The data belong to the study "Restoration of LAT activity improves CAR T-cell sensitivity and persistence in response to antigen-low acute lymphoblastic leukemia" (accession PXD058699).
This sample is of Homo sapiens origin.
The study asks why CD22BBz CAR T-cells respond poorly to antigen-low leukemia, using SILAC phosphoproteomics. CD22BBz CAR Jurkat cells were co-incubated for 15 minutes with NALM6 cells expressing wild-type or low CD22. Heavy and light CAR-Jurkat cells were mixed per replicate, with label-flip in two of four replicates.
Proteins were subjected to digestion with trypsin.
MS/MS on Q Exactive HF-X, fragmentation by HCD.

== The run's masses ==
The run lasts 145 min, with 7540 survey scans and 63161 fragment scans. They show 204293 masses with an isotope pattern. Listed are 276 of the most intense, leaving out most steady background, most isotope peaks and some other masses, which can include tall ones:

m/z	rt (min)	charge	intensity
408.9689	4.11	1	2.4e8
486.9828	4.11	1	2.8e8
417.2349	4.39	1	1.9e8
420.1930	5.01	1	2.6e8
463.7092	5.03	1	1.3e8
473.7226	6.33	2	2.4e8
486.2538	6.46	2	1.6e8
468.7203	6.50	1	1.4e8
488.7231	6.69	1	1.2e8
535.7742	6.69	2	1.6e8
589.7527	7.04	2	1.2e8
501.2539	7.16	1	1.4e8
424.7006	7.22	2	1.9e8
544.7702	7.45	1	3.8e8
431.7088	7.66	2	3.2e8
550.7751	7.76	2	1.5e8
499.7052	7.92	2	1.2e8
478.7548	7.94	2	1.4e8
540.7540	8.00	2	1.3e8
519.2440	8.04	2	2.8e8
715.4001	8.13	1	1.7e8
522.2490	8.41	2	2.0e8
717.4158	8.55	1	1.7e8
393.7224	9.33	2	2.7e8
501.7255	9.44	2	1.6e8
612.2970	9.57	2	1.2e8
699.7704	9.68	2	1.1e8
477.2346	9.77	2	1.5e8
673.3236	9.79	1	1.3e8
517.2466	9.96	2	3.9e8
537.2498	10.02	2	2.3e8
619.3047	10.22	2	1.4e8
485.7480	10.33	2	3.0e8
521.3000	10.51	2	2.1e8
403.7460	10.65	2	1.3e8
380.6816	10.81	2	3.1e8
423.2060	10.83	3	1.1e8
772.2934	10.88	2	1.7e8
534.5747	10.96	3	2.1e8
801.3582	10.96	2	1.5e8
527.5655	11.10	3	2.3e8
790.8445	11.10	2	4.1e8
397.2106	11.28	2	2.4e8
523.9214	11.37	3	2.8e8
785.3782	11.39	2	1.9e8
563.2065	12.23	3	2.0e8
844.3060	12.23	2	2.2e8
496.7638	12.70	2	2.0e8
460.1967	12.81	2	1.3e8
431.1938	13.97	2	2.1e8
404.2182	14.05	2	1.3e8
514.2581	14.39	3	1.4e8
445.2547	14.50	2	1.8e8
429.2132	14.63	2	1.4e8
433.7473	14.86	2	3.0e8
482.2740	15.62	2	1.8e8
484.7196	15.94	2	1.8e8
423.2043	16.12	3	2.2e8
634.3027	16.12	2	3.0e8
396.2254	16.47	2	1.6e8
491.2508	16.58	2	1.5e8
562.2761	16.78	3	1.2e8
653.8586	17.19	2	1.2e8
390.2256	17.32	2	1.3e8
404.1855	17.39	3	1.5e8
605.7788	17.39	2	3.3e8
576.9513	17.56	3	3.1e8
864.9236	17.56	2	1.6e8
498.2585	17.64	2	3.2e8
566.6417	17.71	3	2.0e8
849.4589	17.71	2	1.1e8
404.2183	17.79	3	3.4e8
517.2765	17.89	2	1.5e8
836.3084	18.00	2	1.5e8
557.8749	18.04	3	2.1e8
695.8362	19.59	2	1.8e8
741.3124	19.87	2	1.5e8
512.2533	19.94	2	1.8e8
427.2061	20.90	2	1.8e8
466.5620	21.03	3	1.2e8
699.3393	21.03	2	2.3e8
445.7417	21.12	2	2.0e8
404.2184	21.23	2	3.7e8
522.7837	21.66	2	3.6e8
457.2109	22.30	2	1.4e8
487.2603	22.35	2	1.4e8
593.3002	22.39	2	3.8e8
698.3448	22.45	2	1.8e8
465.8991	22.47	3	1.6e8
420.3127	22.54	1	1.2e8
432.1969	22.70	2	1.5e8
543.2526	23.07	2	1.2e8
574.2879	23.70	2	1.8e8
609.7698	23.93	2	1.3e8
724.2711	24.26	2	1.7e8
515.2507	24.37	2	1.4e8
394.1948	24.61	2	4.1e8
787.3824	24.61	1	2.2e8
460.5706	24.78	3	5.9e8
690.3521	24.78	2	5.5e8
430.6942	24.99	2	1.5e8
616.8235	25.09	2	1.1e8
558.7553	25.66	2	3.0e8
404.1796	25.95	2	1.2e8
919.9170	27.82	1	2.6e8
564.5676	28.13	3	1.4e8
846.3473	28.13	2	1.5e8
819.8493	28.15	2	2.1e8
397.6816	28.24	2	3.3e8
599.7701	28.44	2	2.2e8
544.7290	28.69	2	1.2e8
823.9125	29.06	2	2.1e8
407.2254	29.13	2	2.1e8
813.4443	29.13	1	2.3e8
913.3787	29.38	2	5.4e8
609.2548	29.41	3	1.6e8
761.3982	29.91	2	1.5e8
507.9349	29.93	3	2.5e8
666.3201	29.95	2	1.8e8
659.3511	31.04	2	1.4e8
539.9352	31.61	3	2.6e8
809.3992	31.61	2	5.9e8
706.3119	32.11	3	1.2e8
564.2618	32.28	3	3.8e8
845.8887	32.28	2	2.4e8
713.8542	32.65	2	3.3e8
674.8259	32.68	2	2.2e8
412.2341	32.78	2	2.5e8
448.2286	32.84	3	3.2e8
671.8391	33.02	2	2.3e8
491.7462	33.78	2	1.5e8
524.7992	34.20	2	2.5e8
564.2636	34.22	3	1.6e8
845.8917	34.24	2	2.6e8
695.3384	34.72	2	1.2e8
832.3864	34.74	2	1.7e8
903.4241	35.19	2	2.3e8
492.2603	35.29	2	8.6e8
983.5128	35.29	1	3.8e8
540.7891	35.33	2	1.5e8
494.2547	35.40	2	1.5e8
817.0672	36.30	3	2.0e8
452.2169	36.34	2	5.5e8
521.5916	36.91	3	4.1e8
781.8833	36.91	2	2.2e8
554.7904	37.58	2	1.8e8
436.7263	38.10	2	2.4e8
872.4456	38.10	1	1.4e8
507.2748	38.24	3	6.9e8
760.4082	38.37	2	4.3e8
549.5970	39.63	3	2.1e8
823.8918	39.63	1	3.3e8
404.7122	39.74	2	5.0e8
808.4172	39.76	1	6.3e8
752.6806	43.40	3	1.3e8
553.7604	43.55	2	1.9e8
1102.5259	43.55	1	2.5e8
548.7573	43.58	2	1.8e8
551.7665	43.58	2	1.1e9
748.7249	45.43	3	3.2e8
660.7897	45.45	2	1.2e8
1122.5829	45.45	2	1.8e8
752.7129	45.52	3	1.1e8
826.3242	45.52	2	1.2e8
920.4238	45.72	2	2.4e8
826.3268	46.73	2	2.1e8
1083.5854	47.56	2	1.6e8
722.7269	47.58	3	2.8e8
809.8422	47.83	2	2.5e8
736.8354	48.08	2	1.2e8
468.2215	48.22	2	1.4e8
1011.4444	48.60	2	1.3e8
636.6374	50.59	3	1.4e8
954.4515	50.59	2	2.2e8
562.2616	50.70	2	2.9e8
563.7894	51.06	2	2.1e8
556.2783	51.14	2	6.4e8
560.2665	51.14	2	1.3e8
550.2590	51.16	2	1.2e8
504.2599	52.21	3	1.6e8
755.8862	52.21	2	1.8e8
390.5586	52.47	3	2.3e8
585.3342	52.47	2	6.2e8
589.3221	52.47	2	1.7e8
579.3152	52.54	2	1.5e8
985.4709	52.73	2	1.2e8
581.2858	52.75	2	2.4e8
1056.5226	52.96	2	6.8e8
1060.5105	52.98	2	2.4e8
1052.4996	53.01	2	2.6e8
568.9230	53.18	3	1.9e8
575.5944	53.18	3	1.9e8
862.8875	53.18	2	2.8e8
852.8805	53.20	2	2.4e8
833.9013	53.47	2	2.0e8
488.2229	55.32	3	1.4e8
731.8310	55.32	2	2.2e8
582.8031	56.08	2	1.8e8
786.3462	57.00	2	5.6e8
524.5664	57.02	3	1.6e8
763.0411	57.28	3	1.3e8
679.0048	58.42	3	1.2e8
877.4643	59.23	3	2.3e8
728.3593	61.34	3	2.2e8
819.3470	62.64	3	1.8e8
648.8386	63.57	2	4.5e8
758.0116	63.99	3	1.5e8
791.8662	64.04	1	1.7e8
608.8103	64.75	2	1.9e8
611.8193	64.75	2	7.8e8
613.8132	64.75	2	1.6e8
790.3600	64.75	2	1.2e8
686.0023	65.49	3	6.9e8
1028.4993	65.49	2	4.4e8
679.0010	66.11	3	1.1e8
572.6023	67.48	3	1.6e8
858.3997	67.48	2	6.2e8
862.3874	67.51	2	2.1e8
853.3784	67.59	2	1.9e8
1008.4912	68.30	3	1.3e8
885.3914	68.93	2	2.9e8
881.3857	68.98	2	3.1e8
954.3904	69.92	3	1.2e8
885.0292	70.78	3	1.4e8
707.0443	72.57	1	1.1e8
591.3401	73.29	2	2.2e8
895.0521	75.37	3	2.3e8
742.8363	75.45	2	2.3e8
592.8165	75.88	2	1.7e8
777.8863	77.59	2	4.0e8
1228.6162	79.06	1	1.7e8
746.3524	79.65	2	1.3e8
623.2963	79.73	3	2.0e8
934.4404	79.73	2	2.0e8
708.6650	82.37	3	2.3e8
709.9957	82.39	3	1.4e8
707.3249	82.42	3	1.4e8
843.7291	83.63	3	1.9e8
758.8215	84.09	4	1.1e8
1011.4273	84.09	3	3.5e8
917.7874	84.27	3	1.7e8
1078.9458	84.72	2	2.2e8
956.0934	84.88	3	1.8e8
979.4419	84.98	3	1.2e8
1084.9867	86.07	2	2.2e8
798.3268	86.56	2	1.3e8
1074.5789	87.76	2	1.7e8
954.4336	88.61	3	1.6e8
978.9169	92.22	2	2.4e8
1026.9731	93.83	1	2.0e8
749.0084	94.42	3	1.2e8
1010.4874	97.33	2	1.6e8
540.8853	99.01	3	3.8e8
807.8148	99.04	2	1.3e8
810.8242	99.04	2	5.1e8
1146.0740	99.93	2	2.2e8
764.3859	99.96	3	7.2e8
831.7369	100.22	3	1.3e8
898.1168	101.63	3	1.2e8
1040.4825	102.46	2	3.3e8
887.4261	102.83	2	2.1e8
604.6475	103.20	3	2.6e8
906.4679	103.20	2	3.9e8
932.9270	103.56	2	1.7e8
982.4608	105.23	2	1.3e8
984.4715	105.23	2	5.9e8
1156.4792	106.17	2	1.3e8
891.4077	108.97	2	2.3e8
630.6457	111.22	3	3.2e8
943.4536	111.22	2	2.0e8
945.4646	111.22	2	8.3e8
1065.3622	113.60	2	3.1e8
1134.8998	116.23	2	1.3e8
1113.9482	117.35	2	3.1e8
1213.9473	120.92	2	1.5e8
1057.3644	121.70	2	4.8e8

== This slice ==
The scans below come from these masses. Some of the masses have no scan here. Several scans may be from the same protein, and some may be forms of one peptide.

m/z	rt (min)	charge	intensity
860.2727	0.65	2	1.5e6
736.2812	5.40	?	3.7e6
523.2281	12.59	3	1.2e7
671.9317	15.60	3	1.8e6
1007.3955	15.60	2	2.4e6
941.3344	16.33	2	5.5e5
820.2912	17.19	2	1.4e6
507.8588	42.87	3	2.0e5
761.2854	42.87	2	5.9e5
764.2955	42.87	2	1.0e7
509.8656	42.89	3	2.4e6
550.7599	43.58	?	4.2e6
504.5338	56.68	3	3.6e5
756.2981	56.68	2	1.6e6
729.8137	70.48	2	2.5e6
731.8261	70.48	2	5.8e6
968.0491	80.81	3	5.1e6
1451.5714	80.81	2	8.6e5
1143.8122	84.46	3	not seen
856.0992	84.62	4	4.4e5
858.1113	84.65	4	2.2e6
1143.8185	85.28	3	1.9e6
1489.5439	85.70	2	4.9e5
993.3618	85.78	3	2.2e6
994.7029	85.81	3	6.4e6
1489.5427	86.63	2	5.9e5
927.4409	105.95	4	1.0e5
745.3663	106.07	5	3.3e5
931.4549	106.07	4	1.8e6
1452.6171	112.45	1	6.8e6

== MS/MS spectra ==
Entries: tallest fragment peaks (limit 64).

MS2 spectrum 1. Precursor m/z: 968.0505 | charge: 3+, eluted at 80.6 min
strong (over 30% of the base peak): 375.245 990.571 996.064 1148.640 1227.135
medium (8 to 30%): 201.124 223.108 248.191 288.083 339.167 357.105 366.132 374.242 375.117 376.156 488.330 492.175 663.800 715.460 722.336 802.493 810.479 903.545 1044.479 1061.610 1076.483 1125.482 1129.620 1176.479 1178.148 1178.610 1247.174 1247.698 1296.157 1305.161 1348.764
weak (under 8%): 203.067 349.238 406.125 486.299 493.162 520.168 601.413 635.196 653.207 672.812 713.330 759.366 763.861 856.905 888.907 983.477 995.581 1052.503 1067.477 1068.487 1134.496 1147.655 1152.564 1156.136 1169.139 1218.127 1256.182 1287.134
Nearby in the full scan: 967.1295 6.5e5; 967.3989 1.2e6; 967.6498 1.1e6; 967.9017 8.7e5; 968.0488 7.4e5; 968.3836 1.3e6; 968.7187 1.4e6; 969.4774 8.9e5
Candidate: DGDSYDPYDFS[Phospho]DTEEEM[Oxidation]PQVHTPK[Label:2H(4)], probability 55% / DGDSYDPYDFSDT[Phospho]EEEM[Oxidation]PQVHTPK[Label:2H(4)], probability 35%
These differ only in where the modification sits.
Peak identities under the best match: y2 (248.19), y3 (349.24), y4 (486.30), y7 (810.48), b3 (288.08), b4 (375.12), b6 (653.21), y15-H3PO4++ (888.91), y18-H3PO4++ (1076.48), b4-H2O (357.11), b5-H2O (520.17), b6-H2O (635.20)

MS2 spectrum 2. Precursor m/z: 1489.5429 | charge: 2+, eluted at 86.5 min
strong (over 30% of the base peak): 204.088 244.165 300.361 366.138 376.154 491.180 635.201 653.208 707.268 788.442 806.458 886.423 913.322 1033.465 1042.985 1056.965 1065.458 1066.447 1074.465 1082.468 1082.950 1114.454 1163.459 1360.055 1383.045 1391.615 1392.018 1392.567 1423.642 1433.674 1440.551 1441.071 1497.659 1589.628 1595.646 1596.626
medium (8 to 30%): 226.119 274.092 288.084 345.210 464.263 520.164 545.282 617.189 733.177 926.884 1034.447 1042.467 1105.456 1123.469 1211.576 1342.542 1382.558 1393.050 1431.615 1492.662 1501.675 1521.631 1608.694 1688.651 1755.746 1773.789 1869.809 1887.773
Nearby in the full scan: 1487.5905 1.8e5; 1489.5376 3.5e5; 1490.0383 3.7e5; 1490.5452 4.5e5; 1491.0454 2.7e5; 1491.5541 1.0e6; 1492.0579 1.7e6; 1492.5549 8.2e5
Candidate: DGDSYDPYDFS[Phospho]DTEEEM[Oxidation]PQVHT[Phospho]PK, probability 55% / DGDSYDPYDFS[Phospho]DT[Phospho]EEEM[Oxidation]PQVHTPK, probability 30%
These differ only in where the modification sits.
Peak identities under the best match: y2 (244.17), y7 (886.42), y8 (1033.47), y12 (1521.63), y18++ (1163.46), b3 (288.08), b6 (653.21), b8 (913.32), y4-H3PO4 (464.26), y7-H3PO4 (788.44), y12-H3PO4 (1423.64), y15-H3PO4++ (926.88), y18-H3PO4++ (1114.45), y23-H3PO4++ (1383.05), b5-H2O (520.16), b6-H2O (635.20), prec-H3PO4++ (1440.55), internal YDP (376.15), internal DPYD (491.18)

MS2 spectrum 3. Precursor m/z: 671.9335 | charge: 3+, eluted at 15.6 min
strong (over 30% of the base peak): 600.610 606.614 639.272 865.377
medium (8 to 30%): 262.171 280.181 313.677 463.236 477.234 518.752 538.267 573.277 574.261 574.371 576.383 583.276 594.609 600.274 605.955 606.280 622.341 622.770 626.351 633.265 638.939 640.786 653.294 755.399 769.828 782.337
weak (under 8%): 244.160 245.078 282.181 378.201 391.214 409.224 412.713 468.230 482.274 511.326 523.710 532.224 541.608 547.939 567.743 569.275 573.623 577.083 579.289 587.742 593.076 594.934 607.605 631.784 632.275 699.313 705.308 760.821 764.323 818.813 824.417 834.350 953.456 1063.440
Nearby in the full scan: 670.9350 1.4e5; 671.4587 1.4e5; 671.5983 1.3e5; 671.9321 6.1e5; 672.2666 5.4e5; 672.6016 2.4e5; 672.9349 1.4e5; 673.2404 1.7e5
Candidate: K[Label:2H(4)]R[Label:13C(6)]SEDES[Phospho]ET[Phospho]EDEEEK[Label:2H(4)], probability 99%
Peak identities: y2 (280.18), y3 (409.22), y4 (538.27), y5 (653.29), y6 (782.34), b4 (511.33), b5 (626.35), b5++ (313.68), b6 (755.40), b6++ (378.20), y2-H2O (262.17), y3-H2O (391.21), y6-H2O (764.32), y7-H3PO4 (865.38), b7-H3PO4 (824.42), b7-H3PO4++ (412.71), b8-H3PO4 (953.46), b8-H3PO4++ (477.23), b9-H3PO4++ (567.74), b13-H3PO4++ (818.81), prec-H3PO4+++ (639.27)

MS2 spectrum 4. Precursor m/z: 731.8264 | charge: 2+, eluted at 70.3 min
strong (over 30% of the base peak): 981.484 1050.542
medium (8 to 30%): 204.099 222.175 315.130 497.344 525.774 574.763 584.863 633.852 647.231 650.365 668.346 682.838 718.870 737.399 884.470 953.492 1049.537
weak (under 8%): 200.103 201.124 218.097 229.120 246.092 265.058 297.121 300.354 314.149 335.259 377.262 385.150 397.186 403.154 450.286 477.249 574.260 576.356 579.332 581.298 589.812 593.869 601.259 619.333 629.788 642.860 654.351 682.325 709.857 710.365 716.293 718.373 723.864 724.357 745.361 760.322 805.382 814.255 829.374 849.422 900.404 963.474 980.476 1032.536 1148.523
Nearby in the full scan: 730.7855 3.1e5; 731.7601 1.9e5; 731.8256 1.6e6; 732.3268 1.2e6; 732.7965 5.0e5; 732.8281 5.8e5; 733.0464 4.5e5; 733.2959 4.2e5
Candidate: DAQPS[Phospho]FSAEDIAK[Label:2H(4)], probability 99%
Peak identities: y2 (222.18), y3 (335.26), y4 (450.29), y5 (579.33), y6 (650.37), y7 (737.40), y8 (884.47), y10 (1148.52), y10++ (574.76), b3 (315.13), y9-H3PO4 (953.49), y9-H3PO4++ (477.25), y10-H3PO4 (1050.54), y10-H3PO4++ (525.77), y11-H2O++ (629.79), b3-H2O (297.12), prec-H3PO4++ (682.84), internal AQ (200.10), internal DI-CO (201.12), internal DI (229.12), internal PS[Phospho] (265.06)

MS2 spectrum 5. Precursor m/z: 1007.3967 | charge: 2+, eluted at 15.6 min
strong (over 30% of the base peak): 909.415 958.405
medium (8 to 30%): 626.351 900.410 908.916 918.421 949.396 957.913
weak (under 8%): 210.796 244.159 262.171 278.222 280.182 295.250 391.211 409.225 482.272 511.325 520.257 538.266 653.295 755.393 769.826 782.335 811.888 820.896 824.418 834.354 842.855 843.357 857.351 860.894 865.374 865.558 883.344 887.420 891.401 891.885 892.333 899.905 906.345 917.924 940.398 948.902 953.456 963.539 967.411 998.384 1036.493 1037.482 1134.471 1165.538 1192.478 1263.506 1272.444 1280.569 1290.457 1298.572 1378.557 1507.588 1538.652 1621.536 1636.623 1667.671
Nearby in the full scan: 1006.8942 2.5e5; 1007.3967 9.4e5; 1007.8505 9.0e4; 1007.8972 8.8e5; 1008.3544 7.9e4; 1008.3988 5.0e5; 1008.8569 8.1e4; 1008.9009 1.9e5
Same neutral mass as scan 3, in a different charge state and at about the same time. Recurring here: that scan's b4, b5, b6, y2, y3, y4, y5 and y6.
Candidate: K[Label:2H(4)]R[Label:13C(6)]SEDES[Phospho]ET[Phospho]EDEEEK[Label:2H(4)], probability 99%
Peak identities: y2 (280.18), y3 (409.23), y4 (538.27), y5 (653.30), y6 (782.34), b2 (295.25), b4 (511.33), b5 (626.35), b6 (755.39), y2-H2O (262.17), y3-H2O (391.21), y4-H2O (520.26), y7-H3PO4 (865.37), y10-H3PO4 (1290.46), b2-NH3 (278.22), b7-H3PO4 (824.42), b8-H3PO4 (953.46), b9-H3PO4 (1134.47), b10-H3PO4 (1263.51), b11-H3PO4 (1378.56), b12-H3PO4 (1507.59), b13-H3PO4 (1636.62), b14-H3PO4++ (883.34), prec-H3PO4++ (958.41), prec-H2O++ (998.38)

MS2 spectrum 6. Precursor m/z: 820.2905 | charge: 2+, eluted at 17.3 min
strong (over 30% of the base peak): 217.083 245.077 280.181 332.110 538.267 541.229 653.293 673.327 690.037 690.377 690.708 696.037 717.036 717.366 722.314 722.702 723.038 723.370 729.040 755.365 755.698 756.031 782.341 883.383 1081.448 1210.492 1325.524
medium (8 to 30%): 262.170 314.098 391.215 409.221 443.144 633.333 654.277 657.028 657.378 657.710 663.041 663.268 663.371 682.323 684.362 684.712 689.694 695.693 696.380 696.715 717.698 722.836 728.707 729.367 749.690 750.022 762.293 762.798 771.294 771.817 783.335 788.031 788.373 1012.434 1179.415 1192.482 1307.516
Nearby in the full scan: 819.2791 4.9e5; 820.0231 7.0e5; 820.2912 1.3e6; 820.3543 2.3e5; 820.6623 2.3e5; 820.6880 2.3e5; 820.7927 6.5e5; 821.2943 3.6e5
Compared with scan 3, this peptide measures about 374.21 Da lighter. Shared peaks include scan 3's y2, y3, y4, y5 and y6.
Candidate: SEDES[Phospho]ETEDEEEK[Label:2H(4)], probability 99%
Peak identities: y2 (280.18), y3 (409.22), y4 (538.27), y5 (653.29), y6 (782.34), y7 (883.38), y8 (1012.43), y9 (1179.42), b2 (217.08), b3 (332.11), y2-H2O (262.17), y3-H2O (391.22), y9-H3PO4 (1081.45), y9-H3PO4++ (541.23), y10-H3PO4 (1210.49), y11-H3PO4 (1325.52), y11-H3PO4++ (663.27), b3-H2O (314.10), b4-H2O (443.14), prec-H3PO4++ (771.29)

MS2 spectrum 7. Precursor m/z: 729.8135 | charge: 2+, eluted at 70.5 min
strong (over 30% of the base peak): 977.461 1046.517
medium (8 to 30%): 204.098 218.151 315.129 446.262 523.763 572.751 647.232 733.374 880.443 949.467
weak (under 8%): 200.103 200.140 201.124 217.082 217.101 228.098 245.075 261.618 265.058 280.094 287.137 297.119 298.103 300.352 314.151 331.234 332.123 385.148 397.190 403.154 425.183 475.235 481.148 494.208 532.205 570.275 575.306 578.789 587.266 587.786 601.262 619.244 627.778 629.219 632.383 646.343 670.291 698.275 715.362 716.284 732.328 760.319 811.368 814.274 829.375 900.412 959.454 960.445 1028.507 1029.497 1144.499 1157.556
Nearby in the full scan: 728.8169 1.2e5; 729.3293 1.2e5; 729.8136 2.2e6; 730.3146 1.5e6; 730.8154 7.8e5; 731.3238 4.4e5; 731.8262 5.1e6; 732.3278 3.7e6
Compared with scan 4, this peptide measures about 4.03 Da lighter. Recurring here: scan 4's b3. Moved by the same mass: scan 4's y2 to 218.15, y3 to 331.23, y4 to 446.26, y5 to 575.31, y6 to 646.34.
Candidate: DAQPS[Phospho]FSAEDIAK, probability 99%
Peak identities: y2 (218.15), y3 (331.23), y4 (446.26), y5 (575.31), y6 (646.34), y7 (733.37), y8 (880.44), y10 (1144.50), y10++ (572.75), b3 (315.13), y2-H2O (200.14), y2-NH3 (201.12), y7-H2O (715.36), y9-H3PO4 (949.47), y9-H3PO4++ (475.24), y10-H3PO4 (1046.52), y10-H3PO4++ (523.76), y11-H3PO4++ (587.79), y11-H2O++ (627.78), b3-H2O (297.12), b3-NH3 (298.10), a3 (287.14), internal AQ (200.10), internal ED-CO (217.08), internal ED (245.08), internal PS[Phospho] (265.06)

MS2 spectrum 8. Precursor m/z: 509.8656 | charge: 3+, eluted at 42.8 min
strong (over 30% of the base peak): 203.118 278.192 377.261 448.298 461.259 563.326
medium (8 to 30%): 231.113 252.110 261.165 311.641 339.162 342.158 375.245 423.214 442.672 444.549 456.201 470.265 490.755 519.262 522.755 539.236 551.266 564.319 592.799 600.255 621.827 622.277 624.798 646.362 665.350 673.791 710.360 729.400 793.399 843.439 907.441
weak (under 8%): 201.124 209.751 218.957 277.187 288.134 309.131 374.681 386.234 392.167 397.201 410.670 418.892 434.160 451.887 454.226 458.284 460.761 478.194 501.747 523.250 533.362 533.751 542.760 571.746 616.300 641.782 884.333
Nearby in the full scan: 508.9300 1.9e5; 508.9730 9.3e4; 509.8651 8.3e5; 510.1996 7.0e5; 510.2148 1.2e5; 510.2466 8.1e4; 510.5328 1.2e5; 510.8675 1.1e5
Candidate: T[Phospho]FGHNT[Phospho]M[Oxidation]DAVPR[Label:13C(6)], probability 99%
Peak identities: y2 (278.19), y3 (377.26), y4 (448.30), y5 (563.33), y6 (710.36), y9++ (571.75), y10++ (600.26), y11++ (673.79), y2-NH3 (261.17), y6-CH4SO (646.36), y7-H3PO4 (793.40), y7-H3PO4++ (397.20), y8-H3PO4 (907.44), y8-H3PO4++ (454.23), y9-H3PO4++ (522.76), y10-H3PO4++ (551.27), y11-H3PO4++ (624.80), b2-H3PO4 (231.11), b3-H3PO4 (288.13), b5-H3PO4 (539.24), internal HN (252.11), internal GHN (309.13), internal FGH (342.16), internal FGHN (456.20)

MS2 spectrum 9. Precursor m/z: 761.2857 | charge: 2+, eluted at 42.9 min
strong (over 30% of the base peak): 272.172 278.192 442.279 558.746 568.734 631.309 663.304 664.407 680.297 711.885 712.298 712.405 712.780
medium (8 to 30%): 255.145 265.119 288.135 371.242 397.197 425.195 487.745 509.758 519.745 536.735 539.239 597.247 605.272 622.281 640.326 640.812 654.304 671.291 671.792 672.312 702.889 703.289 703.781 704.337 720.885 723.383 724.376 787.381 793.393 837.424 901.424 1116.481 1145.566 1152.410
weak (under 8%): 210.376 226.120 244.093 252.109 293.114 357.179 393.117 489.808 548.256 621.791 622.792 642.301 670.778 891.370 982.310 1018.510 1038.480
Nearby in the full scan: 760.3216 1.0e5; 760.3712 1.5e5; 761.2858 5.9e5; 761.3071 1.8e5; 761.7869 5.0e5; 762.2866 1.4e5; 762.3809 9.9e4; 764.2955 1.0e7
Relative to scan 8, this peptide measures about 6.02 Da lighter. Moved by the same mass, divided by the ion's charge: scan 8's y2 to 272.17, y3 to 371.24, y4 to 442.28, y6 to 704.34, y9++ to 568.73.
Candidate: T[Phospho]FGHNT[Phospho]M[Oxidation]DAVPR, probability 99%
Peak identities: y2 (272.17), y3 (371.24), y4 (442.28), y6 (704.34), y9++ (568.73), y10++ (597.25), y11++ (670.78), y2-NH3 (255.15), y7-H3PO4 (787.38), y8-H3PO4 (901.42), y9-H3PO4 (1038.48), y9-H3PO4++ (519.75), y9-CH4SO++ (536.74), y10-H3PO4++ (548.26), y11-H3PO4++ (621.79), b3-H3PO4 (288.14), b4-H3PO4 (425.20), b5-H3PO4 (539.24), b8-H3PO4 (982.31), prec-H3PO4++ (712.30)

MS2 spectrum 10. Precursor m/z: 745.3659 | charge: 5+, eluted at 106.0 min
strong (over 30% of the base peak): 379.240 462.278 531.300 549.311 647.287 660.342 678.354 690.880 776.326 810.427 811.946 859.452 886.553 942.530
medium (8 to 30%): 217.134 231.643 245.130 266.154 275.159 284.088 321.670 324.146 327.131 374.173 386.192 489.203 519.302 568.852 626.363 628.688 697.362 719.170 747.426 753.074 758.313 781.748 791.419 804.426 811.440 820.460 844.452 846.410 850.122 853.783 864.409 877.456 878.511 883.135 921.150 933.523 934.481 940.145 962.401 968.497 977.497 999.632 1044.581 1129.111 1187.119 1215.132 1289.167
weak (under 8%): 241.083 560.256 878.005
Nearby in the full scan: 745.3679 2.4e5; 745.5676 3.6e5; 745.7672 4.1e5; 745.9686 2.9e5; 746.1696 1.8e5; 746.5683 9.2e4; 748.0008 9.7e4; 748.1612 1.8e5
Candidate: LLR[Label:13C(6)]PSLAELHDELEK[Label:2H(4)]EPFEDGFANGEEST[Phospho]PTR[Label:13C(6)], probability 99%
Peak identities: y3 (379.24), y4 (560.26), y5 (647.29), y5++ (324.15), y6 (776.33), y8 (962.40), b8 (886.55), b9 (999.63), b10++ (568.85), b11++ (626.36), b12++ (690.88), b13++ (747.43), b14++ (811.95), b15++ (878.01), b16++ (942.53), b16+++ (628.69), b19++ (1129.11), b19+++ (753.07), b20+++ (791.42), b21++ (1215.13), b21+++ (810.43), b22+++ (859.45), b23+++ (883.14), b24+++ (921.15), b25+++ (940.15), y4-H3PO4 (462.28), y4-H3PO4++ (231.64), y5-H3PO4 (549.31), y5-H3PO4++ (275.16), y6-H3PO4 (678.35), y6-H2O (758.31), y8-H3PO4 (864.41), b16-H2O++ (933.52), internal PF-CO (217.13), internal PF (245.13), internal EPF (374.17), b15++ 13C (878.51)

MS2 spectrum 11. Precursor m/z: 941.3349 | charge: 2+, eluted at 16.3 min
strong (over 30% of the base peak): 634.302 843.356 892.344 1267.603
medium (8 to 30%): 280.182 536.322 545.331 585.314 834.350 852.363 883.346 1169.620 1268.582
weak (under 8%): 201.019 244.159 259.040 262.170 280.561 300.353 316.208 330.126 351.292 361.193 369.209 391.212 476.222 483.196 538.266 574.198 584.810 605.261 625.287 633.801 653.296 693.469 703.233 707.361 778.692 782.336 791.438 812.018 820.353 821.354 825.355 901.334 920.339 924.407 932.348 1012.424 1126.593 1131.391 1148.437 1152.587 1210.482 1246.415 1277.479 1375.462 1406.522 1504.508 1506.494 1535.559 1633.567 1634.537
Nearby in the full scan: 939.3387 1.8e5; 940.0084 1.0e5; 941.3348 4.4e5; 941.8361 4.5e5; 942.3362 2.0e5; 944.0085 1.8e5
Against scan 3, the neutral mass is about 132.12 Da lighter. Recurring here: that scan's y2, y4, y5 and y6.
Candidate: R[Label:13C(6)]S[Phospho]EDES[Phospho]ETEDEEEK[Label:2H(4)], probability 95%
Peak identities: y2 (280.18), y4 (538.27), y5 (653.30), y6 (782.34), y8 (1012.42), b2 (330.13), b4 (574.20), b5 (703.23), y2-H2O (262.17), y3-H2O (391.21), y10-H3PO4 (1210.48), b3-H3PO4 (361.19), b4-H3PO4 (476.22), b5-H3PO4 (605.26), b9-H3PO4 (1131.39), b10-H3PO4 (1246.42), b11-H3PO4 (1375.46), b12-H3PO4 (1504.51), b13-H3PO4 (1633.57), prec-H3PO4++ (892.34)

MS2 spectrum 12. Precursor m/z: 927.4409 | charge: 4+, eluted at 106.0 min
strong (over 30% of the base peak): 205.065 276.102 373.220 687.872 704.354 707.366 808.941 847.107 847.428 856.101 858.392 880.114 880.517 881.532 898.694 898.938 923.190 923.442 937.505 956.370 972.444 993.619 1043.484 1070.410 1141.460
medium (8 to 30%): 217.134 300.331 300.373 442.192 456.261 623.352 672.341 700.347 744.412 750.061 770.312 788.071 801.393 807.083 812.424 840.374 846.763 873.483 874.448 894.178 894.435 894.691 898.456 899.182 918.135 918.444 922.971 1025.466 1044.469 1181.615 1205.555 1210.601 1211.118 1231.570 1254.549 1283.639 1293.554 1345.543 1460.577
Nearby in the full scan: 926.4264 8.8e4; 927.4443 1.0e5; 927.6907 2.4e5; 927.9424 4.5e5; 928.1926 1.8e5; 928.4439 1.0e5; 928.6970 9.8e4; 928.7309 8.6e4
Candidate: LLRPSLAELHDELEKEPFEDGFANGEEST[Phospho]PTR, probability 90% / LLRPSLAELHDELEKEPFEDGFANGEES[Phospho]TPTR, probability 10%
These differ only in where the modification sits.
Peak identities under the best match: y3 (373.22), y6 (770.31), y8 (956.37), y9 (1070.41), y10 (1141.46), y12 (1345.54), y13 (1460.58), b8 (880.52), b9 (993.62), b11++ (623.35), b12++ (687.87), b13++ (744.41), b14++ (808.94), b16++ (937.51), b20++ (1181.62), b20+++ (788.07), b21+++ (807.08), b22++ (1283.64), b22+++ (856.10), y4-H3PO4 (456.26), y6-H3PO4 (672.34), y8-H3PO4 (858.39), y9-H3PO4 (972.44), y10-H3PO4 (1043.48), prec-NH3++++ (923.19), prec-NH3++++ 13C (923.44)

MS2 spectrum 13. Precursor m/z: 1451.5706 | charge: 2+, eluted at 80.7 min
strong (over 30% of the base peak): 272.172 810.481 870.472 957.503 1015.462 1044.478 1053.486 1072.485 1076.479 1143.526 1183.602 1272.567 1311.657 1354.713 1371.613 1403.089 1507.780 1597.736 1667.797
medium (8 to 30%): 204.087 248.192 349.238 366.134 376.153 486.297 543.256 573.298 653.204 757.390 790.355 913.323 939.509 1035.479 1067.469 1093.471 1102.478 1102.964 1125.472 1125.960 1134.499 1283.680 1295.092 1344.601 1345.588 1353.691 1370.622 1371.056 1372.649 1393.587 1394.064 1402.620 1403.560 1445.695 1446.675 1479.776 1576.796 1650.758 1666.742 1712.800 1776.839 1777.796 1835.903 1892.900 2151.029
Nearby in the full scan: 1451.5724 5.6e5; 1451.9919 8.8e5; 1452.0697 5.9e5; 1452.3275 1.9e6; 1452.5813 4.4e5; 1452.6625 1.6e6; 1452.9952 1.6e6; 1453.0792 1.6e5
Candidate: DGDSYDPYDFS[Phospho]DTEEEM[Oxidation]PQVHTPK[Label:2H(4)], probability 85% / DGDSYDPYDFSDT[Phospho]EEEM[Oxidation]PQVHTPK[Label:2H(4)], probability 5%
These differ only in where the modification sits.
Peak identities under the best match: y2 (248.19), y3 (349.24), y4 (486.30), y7 (810.48), y8 (957.50), y12 (1445.70), y18++ (1125.47), y23++ (1394.06), b6 (653.20), b8 (913.32), y8-H2O (939.51), y15-H3PO4 (1776.84), y18-H3PO4++ (1076.48), y18-CH4SO++ (1093.47), internal DSY (366.13), internal YDP (376.15)

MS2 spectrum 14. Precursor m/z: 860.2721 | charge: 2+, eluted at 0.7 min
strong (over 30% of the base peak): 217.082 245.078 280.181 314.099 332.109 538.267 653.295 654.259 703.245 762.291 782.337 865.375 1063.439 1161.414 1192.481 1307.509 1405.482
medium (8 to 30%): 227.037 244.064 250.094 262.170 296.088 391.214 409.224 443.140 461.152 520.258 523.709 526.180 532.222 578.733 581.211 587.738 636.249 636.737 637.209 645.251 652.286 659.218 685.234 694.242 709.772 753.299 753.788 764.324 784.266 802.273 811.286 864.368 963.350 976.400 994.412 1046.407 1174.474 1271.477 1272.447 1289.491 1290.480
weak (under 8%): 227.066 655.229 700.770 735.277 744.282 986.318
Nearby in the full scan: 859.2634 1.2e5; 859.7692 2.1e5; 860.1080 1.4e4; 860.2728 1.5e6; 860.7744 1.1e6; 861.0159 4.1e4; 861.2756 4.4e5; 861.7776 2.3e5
Against scan 6, this peptide measures about 79.96 Da heavier. Shared peaks include scan 6's b2, b3, y2, y3, y4, y5 and y6. Moved by the same mass: scan 6's y7 to 963.35.
Candidate: SEDES[Phospho]ET[Phospho]EDEEEK[Label:2H(4)], probability 99%
Peak identities: y2 (280.18), y3 (409.22), y4 (538.27), y5 (653.30), y6 (782.34), y7 (963.35), b2 (217.08), b3 (332.11), b4 (461.15), y2-H2O (262.17), y3-H2O (391.21), y4-H2O (520.26), y6-H2O (764.32), y7-H3PO4 (865.38), y8-H3PO4 (994.41), y9-H3PO4 (1161.41), y9-H3PO4++ (581.21), y11-H3PO4 (1405.48), y11-H3PO4++ (703.25), b3-H2O (314.10), b4-H2O (443.14), b6-H3PO4 (659.22), prec-H3PO4++ (811.29), internal ED-H2O (227.07), internal ED (245.08)

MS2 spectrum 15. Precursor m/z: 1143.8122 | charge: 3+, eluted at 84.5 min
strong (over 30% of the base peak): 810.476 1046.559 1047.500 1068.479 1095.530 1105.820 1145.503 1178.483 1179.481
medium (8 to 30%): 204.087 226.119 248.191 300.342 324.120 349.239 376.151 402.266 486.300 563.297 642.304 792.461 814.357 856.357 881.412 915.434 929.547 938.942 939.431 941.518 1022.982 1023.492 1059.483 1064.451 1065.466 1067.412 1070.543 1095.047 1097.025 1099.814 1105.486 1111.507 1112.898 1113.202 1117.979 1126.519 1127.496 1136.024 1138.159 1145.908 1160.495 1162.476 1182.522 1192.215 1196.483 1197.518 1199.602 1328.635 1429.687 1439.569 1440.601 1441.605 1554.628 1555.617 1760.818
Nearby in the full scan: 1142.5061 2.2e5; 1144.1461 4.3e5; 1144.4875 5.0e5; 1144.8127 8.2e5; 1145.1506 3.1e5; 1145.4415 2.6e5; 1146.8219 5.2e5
Compared with scan 13, this peptide measures about 527.29 Da heavier. The peaks in common include scan 13's y2, y3, y4 and y7.
Candidate: QPDAK[Label:2H(4)]DGDSYDPYDFS[Phospho]DTEEEMPQVHTPK[Label:2H(4)], probability 85%
Peak identities: y2 (248.19), y3 (349.24), y4 (486.30), y7 (810.48), y8 (941.52), y9 (1070.54), y10 (1199.60), y11 (1328.64), y12 (1429.69), y14++ (856.36), b2 (226.12), b11 (1196.48), y7-H2O (792.46), y15-H3PO4 (1760.82), y18-H3PO4++ (1068.48), b3-NH3 (324.12), b6-NH3 (642.30), b8-NH3 (814.36), b10-NH3 (1064.45), b11-H2O (1178.48), b11-NH3 (1179.48), b13-NH3 (1439.57), b14-NH3 (1554.63), prec-NH3+++ (1138.16), internal YDP (376.15), internal PQVHT (563.30)

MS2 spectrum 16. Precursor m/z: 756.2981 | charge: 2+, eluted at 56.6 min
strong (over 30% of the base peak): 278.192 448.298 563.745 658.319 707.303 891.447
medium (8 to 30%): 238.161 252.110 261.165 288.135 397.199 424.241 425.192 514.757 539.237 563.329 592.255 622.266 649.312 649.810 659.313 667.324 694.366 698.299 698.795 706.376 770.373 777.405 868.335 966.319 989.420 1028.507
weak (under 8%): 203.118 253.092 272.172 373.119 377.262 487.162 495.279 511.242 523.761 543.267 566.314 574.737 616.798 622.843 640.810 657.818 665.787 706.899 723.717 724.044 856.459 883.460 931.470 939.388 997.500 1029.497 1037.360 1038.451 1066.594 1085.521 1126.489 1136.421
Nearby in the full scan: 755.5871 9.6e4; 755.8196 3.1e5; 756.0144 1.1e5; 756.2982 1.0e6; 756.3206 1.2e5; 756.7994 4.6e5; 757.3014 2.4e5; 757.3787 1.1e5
Relative to scan 8, the neutral mass is about 15.99 Da lighter. The peaks in common include scan 8's y2, y3, y4 and y5. Shifted by that mass, divided by the ion's charge: that scan's y6 to 694.37, y9++ to 563.75, y10++ to 592.26, y11++ to 665.79.
Candidate: T[Phospho]FGHNT[Phospho]MDAVPR[Label:13C(6)], probability 99%
Peak identities: y2 (278.19), y3 (377.26), y4 (448.30), y5 (563.33), y6 (694.37), y8 (989.42), y9 (1126.49), y9++ (563.75), y10++ (592.26), y11++ (665.79), y2-NH3 (261.17), y7-H3PO4 (777.41), y8-H3PO4 (891.45), y9-H3PO4 (1028.51), y9-H3PO4++ (514.76), y10-H3PO4 (1085.52), y10-H3PO4++ (543.27), y11-H3PO4++ (616.80), b3-H3PO4 (288.14), b4-H3PO4 (425.19), b5-H3PO4 (539.24), b8-H3PO4 (966.32), b9-H3PO4 (1037.36), b10-H3PO4 (1136.42), prec-H3PO4++ (707.30), internal HN (252.11)

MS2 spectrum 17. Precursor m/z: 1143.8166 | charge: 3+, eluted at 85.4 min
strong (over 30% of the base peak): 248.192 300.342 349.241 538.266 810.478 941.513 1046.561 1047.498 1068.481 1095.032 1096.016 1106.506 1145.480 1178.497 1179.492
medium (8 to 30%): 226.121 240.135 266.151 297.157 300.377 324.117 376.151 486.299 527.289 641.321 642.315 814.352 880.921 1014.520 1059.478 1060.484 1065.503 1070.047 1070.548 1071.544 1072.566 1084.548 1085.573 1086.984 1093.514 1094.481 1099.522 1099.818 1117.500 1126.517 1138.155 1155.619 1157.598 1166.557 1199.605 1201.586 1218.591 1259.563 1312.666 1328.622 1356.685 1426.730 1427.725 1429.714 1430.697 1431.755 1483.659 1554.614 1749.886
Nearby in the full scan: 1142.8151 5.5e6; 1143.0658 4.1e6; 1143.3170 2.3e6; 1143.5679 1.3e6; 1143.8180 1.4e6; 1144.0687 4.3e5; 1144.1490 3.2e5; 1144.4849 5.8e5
The same precursor as scan 15. Recurring here: that scan's y3, y4, y7, y8, y9, y10, y11 and y12.
Candidate: QPDAK[Label:2H(4)]DGDSYDPYDFS[Phospho]DTEEEMPQVHTPK[Label:2H(4)], probability 85% / QPDAK[Label:2H(4)]DGDSYDPYDFSDT[Phospho]EEEMPQVHTPK[Label:2H(4)], probability 5%
These differ only in where the modification sits.
Peak identities under the best match: y2 (248.19), y3 (349.24), y4 (486.30), y7 (810.48), y8 (941.51), y9 (1070.55), y10 (1199.61), y11 (1328.62), y12 (1429.71), b2 (226.12), y15-H3PO4++ (880.92), y18-H3PO4++ (1068.48), b3-NH3 (324.12), b6-H2O (641.32), b6-NH3 (642.32), b8-NH3 (814.35), b11-H2O (1178.50), b11-NH3 (1179.49), b14-NH3 (1554.61), prec-NH3+++ (1138.16), internal YDP (376.15), y9 13C (1071.54)

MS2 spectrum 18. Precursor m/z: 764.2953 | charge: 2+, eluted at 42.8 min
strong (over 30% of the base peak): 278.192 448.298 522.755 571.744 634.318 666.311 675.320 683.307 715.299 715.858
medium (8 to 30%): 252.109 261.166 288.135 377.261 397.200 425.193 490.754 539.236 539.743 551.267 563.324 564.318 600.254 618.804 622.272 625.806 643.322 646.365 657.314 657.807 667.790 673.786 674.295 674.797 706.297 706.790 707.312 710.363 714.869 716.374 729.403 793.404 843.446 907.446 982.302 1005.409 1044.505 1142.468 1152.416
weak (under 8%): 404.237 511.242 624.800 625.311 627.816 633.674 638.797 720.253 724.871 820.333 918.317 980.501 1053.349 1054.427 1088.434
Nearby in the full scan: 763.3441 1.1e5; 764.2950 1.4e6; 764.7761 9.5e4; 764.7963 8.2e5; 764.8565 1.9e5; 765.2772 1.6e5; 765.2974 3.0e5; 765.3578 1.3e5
The same neutral mass as scan 8, in a different charge state and at about the same time. The peaks in common include that scan's y2, y3, y4, y5, y6, y9++, y10++ and y11++.
Candidate: T[Phospho]FGHNT[Phospho]M[Oxidation]DAVPR[Label:13C(6)], probability 99%
Peak identities: y2 (278.19), y3 (377.26), y4 (448.30), y5 (563.32), y6 (710.36), y8 (1005.41), y9 (1142.47), y9++ (571.74), y10++ (600.25), y11++ (673.79), y2-NH3 (261.17), y6-CH4SO (646.37), y7-H3PO4 (793.40), y7-H3PO4++ (397.20), y8-H3PO4 (907.45), y9-H3PO4 (1044.51), y9-H3PO4++ (522.76), y9-CH4SO++ (539.74), y10-H3PO4++ (551.27), y11-H3PO4++ (624.80), b3-H3PO4 (288.14), b4-H3PO4 (425.19), b5-H3PO4 (539.24), b6-H3PO4 (720.25), b8-H3PO4 (982.30), b9-H3PO4 (1053.35), b10-H3PO4 (1152.42), prec-H3PO4++ (715.30), internal HN (252.11)

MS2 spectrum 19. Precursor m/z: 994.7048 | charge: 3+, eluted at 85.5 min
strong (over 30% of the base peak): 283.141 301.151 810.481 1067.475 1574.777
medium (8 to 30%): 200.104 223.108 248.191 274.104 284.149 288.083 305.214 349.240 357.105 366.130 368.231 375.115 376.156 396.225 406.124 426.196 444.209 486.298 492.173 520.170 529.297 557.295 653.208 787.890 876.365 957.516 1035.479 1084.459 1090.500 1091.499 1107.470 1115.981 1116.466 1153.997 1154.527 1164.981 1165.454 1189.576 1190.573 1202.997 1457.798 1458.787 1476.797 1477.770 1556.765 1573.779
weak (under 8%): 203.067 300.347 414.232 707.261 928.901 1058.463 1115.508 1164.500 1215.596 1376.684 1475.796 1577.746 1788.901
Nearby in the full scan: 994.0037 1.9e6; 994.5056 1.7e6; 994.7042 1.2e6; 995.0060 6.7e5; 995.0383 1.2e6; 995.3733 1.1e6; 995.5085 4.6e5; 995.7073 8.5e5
Against scan 13, the neutral mass is about 79.97 Da heavier. The peaks in common include scan 13's b6, y2, y3, y4, y7 and y8. Moved by the same mass, divided by the ion's charge: that scan's y18++ to 1165.45.
Candidate: DGDSYDPYDFS[Phospho]DT[Phospho]EEEM[Oxidation]PQVHTPK[Label:2H(4)], probability 70% / DGDSYDPY[Phospho]DFS[Phospho]DTEEEM[Oxidation]PQVHTPK[Label:2H(4)], probability 10% / DGDSYDPY[Phospho]DFSDT[Phospho]EEEM[Oxidation]PQVHTPK[Label:2H(4)], probability 5%
These differ only in where the modification sits.
Peak identities under the best match: y2 (248.19), y3 (349.24), y4 (486.30), y7 (810.48), y8 (957.52), y10 (1215.60), y18++ (1165.45), b3 (288.08), b4 (375.12), b6 (653.21), y15-H3PO4++ (928.90), y18-H3PO4++ (1116.47), b4-H2O (357.11), b5-H2O (520.17), internal DSY (366.13)

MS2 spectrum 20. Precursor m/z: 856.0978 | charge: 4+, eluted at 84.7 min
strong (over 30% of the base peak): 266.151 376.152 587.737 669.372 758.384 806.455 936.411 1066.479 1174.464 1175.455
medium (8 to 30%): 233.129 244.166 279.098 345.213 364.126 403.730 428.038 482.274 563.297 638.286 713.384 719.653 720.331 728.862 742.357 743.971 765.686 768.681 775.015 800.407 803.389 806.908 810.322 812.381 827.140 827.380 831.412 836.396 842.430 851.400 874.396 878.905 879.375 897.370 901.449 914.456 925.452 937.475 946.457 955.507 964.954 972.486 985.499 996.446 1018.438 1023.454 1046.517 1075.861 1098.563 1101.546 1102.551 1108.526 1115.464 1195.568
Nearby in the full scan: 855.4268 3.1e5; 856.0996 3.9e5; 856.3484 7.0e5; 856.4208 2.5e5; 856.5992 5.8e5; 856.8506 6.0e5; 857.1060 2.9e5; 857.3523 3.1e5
Candidate: QPDAKDGDSYDPYDFS[Phospho]DTEEEMPQVHTPK, probability 70% / QPDAKDGDSYDPYDFSDT[Phospho]EEEMPQVHTPK, probability 20%
These differ only in where the modification sits.
Peak identities under the best match: y2 (244.17), y3 (345.21), y4 (482.27), y7 (806.46), y7++ (403.73), y8 (937.48), y10 (1195.57), y18++ (1115.46), y18+++ (743.97), y4-NH3++ (233.13), y15-H3PO4++ (878.91), y16-H3PO4++ (936.41), y18-H3PO4++ (1066.48), b6-NH3 (638.29), b8-NH3 (810.32), b9-NH3 (897.37), b11-H2O (1174.46), b11-NH3 (1175.46), b11-H2O++ (587.74), internal YD (279.10), internal YDP (376.15), internal PQVHT (563.30)

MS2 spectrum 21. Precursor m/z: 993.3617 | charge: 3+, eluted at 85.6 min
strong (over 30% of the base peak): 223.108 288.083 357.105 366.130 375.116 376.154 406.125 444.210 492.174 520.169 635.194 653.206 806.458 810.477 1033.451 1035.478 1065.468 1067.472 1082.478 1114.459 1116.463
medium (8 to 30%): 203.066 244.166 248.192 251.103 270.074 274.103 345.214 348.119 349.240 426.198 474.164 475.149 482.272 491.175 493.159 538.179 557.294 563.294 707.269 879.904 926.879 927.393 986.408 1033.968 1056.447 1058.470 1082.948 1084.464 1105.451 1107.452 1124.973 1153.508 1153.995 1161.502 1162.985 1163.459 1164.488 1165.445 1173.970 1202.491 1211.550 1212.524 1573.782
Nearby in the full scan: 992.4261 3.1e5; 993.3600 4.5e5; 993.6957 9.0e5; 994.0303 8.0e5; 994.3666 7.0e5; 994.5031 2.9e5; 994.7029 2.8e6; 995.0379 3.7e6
Candidate: DGDSYDPYDFS[Phospho]DT[Phospho]EEEM[Oxidation]PQVHTPK, probability 85%
Peak identities: y2 (244.17), y3 (345.21), y4 (482.27), y7 (806.46), b3 (288.08), b4 (375.12), b5 (538.18), b6 (653.21), y15-H3PO4++ (926.88), y18-H3PO4++ (1114.46), b3-H2O (270.07), b4-H2O (357.11), b5-H2O (520.17), b6-H2O (635.19), internal DSY-H2O (348.12), internal DSY (366.13), internal EEM[Oxidation] (406.13), internal DPYD (491.18), internal PQVHT (563.29)

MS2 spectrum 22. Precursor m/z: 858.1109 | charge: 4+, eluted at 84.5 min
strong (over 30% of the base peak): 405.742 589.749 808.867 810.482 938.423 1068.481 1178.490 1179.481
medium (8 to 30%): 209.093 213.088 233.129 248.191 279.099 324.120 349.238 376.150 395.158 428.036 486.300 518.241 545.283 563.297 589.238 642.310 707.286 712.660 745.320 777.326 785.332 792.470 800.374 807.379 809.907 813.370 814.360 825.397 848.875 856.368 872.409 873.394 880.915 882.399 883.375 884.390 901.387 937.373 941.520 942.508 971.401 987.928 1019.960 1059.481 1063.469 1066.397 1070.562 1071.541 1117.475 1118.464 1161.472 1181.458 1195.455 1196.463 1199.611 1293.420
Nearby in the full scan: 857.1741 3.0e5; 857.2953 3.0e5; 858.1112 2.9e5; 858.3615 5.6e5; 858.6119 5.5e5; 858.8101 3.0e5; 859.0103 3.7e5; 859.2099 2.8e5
Same neutral mass as scan 15, in a different charge state and at about the same time. Shared peaks include that scan's y2, y3, y4, y7, y8, y9, y10 and y14++.
Candidate: QPDAK[Label:2H(4)]DGDSYDPYDFS[Phospho]DTEEEMPQVHTPK[Label:2H(4)], probability 70% / QPDAK[Label:2H(4)]DGDSYDPYDFSDT[Phospho]EEEMPQVHTPK[Label:2H(4)], probability 15%
These differ only in where the modification sits.
Peak identities under the best match: y2 (248.19), y3 (349.24), y4 (486.30), y7 (810.48), y7++ (405.74), y8 (941.52), y9 (1070.56), y10 (1199.61), y14++ (856.37), y18++ (1117.48), y18+++ (745.32), y7-H2O (792.47), y14-H3PO4++ (807.38), y15-H3PO4++ (880.92), y16-H3PO4++ (938.42), y17-H3PO4++ (1019.96), y18-H3PO4++ (1068.48), b2-NH3 (209.09), b3-NH3 (324.12), b4-NH3 (395.16), b6-NH3 (642.31), b8-H2O (813.37), b8-NH3 (814.36), b9-NH3 (901.39), b10-H2O (1063.47), b11-H2O (1178.49), b11-NH3 (1179.48), b11-H2O++ (589.75), b14-H2O++ (777.33), internal PD (213.09), internal YD (279.10), internal YDP (376.15), internal PQVHT (563.30)

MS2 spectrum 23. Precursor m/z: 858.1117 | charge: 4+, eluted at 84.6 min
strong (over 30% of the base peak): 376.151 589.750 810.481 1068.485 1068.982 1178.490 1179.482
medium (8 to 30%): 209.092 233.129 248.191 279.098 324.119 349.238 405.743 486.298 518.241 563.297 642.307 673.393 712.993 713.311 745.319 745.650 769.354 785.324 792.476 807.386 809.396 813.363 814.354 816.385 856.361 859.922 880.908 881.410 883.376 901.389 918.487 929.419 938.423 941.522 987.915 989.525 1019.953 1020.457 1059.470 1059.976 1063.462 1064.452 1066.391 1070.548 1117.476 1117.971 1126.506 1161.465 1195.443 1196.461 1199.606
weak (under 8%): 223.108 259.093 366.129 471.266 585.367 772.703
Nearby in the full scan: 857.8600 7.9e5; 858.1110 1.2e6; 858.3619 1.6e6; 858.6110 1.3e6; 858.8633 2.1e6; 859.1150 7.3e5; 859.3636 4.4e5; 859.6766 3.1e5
Same neutral mass as scan 15, in a different charge state and at about the same time. The peaks in common include that scan's y2, y3, y4, y7, y8, y9, y10 and y14++.
Candidate: QPDAK[Label:2H(4)]DGDSYDPYDFS[Phospho]DTEEEMPQVHTPK[Label:2H(4)], probability 75% / QPDAK[Label:2H(4)]DGDSYDPYDFSDT[Phospho]EEEMPQVHTPK[Label:2H(4)], probability 15%
These differ only in where the modification sits.
Peak identities under the best match: y2 (248.19), y3 (349.24), y4 (486.30), y5 (585.37), y7 (810.48), y7++ (405.74), y8 (941.52), y8++ (471.27), y9 (1070.55), y10 (1199.61), y14++ (856.36), y18++ (1117.48), y18+++ (745.32), y7-H2O (792.48), y14-H3PO4++ (807.39), y15-H3PO4++ (880.91), y16-H3PO4++ (938.42), y17-H3PO4++ (1019.95), y18-H3PO4++ (1068.49), b2-NH3 (209.09), b3-NH3 (324.12), b6-NH3 (642.31), b8-H2O (813.36), b8-NH3 (814.35), b9-NH3 (901.39), b10-H2O (1063.46), b10-NH3 (1064.45), b11-H2O (1178.49), b11-NH3 (1179.48), b11-H2O++ (589.75), internal EE (259.09), internal YD (279.10), internal DSY (366.13), internal YDP (376.15), internal PQVHT (563.30), y18+++ 13C (745.65), y15-H3PO4++ 13C (881.41), y17-H3PO4++ 13C (1020.46), y18-H3PO4++ 13C (1068.98), y18++ 13C (1117.97)

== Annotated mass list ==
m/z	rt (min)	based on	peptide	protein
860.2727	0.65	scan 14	SEDES[Phospho]ET[Phospho]EDEEEK[Label:2H(4)]	MCM3
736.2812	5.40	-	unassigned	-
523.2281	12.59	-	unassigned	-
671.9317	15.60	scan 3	K[Label:2H(4)]R[Label:13C(6)]SEDES[Phospho]ET[Phospho]EDEEEK[Label:2H(4)]	MCM3
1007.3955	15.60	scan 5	K[Label:2H(4)]R[Label:13C(6)]SEDES[Phospho]ET[Phospho]EDEEEK[Label:2H(4)]	MCM3
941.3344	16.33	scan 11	R[Label:13C(6)]S[Phospho]EDES[Phospho]ETEDEEEK[Label:2H(4)]	MCM3
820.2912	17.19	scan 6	SEDES[Phospho]ETEDEEEK[Label:2H(4)]	MCM3
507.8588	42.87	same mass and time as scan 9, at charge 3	T[Phospho]FGHNT[Phospho]M[Oxidation]DAVPR	SLC12A2
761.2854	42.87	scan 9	T[Phospho]FGHNT[Phospho]M[Oxidation]DAVPR	SLC12A2
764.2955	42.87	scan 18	T[Phospho]FGHNT[Phospho]M[Oxidation]DAVPR[Label:13C(6)]	SLC12A2
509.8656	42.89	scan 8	T[Phospho]FGHNT[Phospho]M[Oxidation]DAVPR[Label:13C(6)]	SLC12A2
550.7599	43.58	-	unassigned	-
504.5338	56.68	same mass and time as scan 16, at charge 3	T[Phospho]FGHNT[Phospho]MDAVPR[Label:13C(6)]	SLC12A2
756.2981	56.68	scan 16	T[Phospho]FGHNT[Phospho]MDAVPR[Label:13C(6)]	SLC12A2
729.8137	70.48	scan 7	DAQPS[Phospho]FSAEDIAK	MCM3
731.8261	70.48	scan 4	DAQPS[Phospho]FSAEDIAK[Label:2H(4)]	MCM3
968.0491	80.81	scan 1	DGDSYDPYDFS[Phospho]DTEEEM[Oxidation]PQVHTPK[Label:2H(4)] (site uncertain)	MCM3
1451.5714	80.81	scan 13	DGDSYDPYDFS[Phospho]DTEEEM[Oxidation]PQVHTPK[Label:2H(4)] (site uncertain)	MCM3
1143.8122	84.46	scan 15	QPDAK[Label:2H(4)]DGDSYDPYDFS[Phospho]DTEEEMPQVHTPK[Label:2H(4)]	MCM3
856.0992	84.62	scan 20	QPDAKDGDSYDPYDFS[Phospho]DTEEEMPQVHTPK (site uncertain)	MCM3
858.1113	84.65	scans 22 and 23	QPDAK[Label:2H(4)]DGDSYDPYDFS[Phospho]DTEEEMPQVHTPK[Label:2H(4)] (site uncertain)	MCM3
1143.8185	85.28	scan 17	QPDAK[Label:2H(4)]DGDSYDPYDFS[Phospho]DTEEEMPQVHTPK[Label:2H(4)] (site uncertain)	MCM3
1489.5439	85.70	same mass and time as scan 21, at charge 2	DGDSYDPYDFS[Phospho]DT[Phospho]EEEM[Oxidation]PQVHTPK	MCM3
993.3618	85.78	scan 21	DGDSYDPYDFS[Phospho]DT[Phospho]EEEM[Oxidation]PQVHTPK	MCM3
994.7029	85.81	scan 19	DGDSYDPYDFS[Phospho]DT[Phospho]EEEM[Oxidation]PQVHTPK[Label:2H(4)] (site uncertain)	MCM3
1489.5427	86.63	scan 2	DGDSYDPYDFS[Phospho]DTEEEM[Oxidation]PQVHT[Phospho]PK (site uncertain)	MCM3
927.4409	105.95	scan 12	LLRPSLAELHDELEKEPFEDGFANGEEST[Phospho]PTR (site uncertain)	SLC12A2
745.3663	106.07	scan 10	LLR[Label:13C(6)]PSLAELHDELEK[Label:2H(4)]EPFEDGFANGEEST[Phospho]PTR[Label:13C(6)]	SLC12A2
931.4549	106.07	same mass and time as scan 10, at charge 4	LLR[Label:13C(6)]PSLAELHDELEK[Label:2H(4)]EPFEDGFANGEEST[Phospho]PTR[Label:13C(6)]	SLC12A2
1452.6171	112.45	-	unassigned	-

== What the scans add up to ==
- Scans 1, 2, 3, 4, 5, 6, 7, 11, 13, 14, 15, 17, 19, 20, 21, 22 and 23: 6 peptides of DNA replication licensing factor MCM3 (MCM3, P25205). These scans cover residues 271-283, 666-680 and 696-724 of its 808 residues.
- Scans 8, 9, 10, 12, 16 and 18: 2 peptides of Solute carrier family 12 member 2 (SLC12A2, P55011). These scans cover residues 212-223 and 238-269 of its 1212 residues.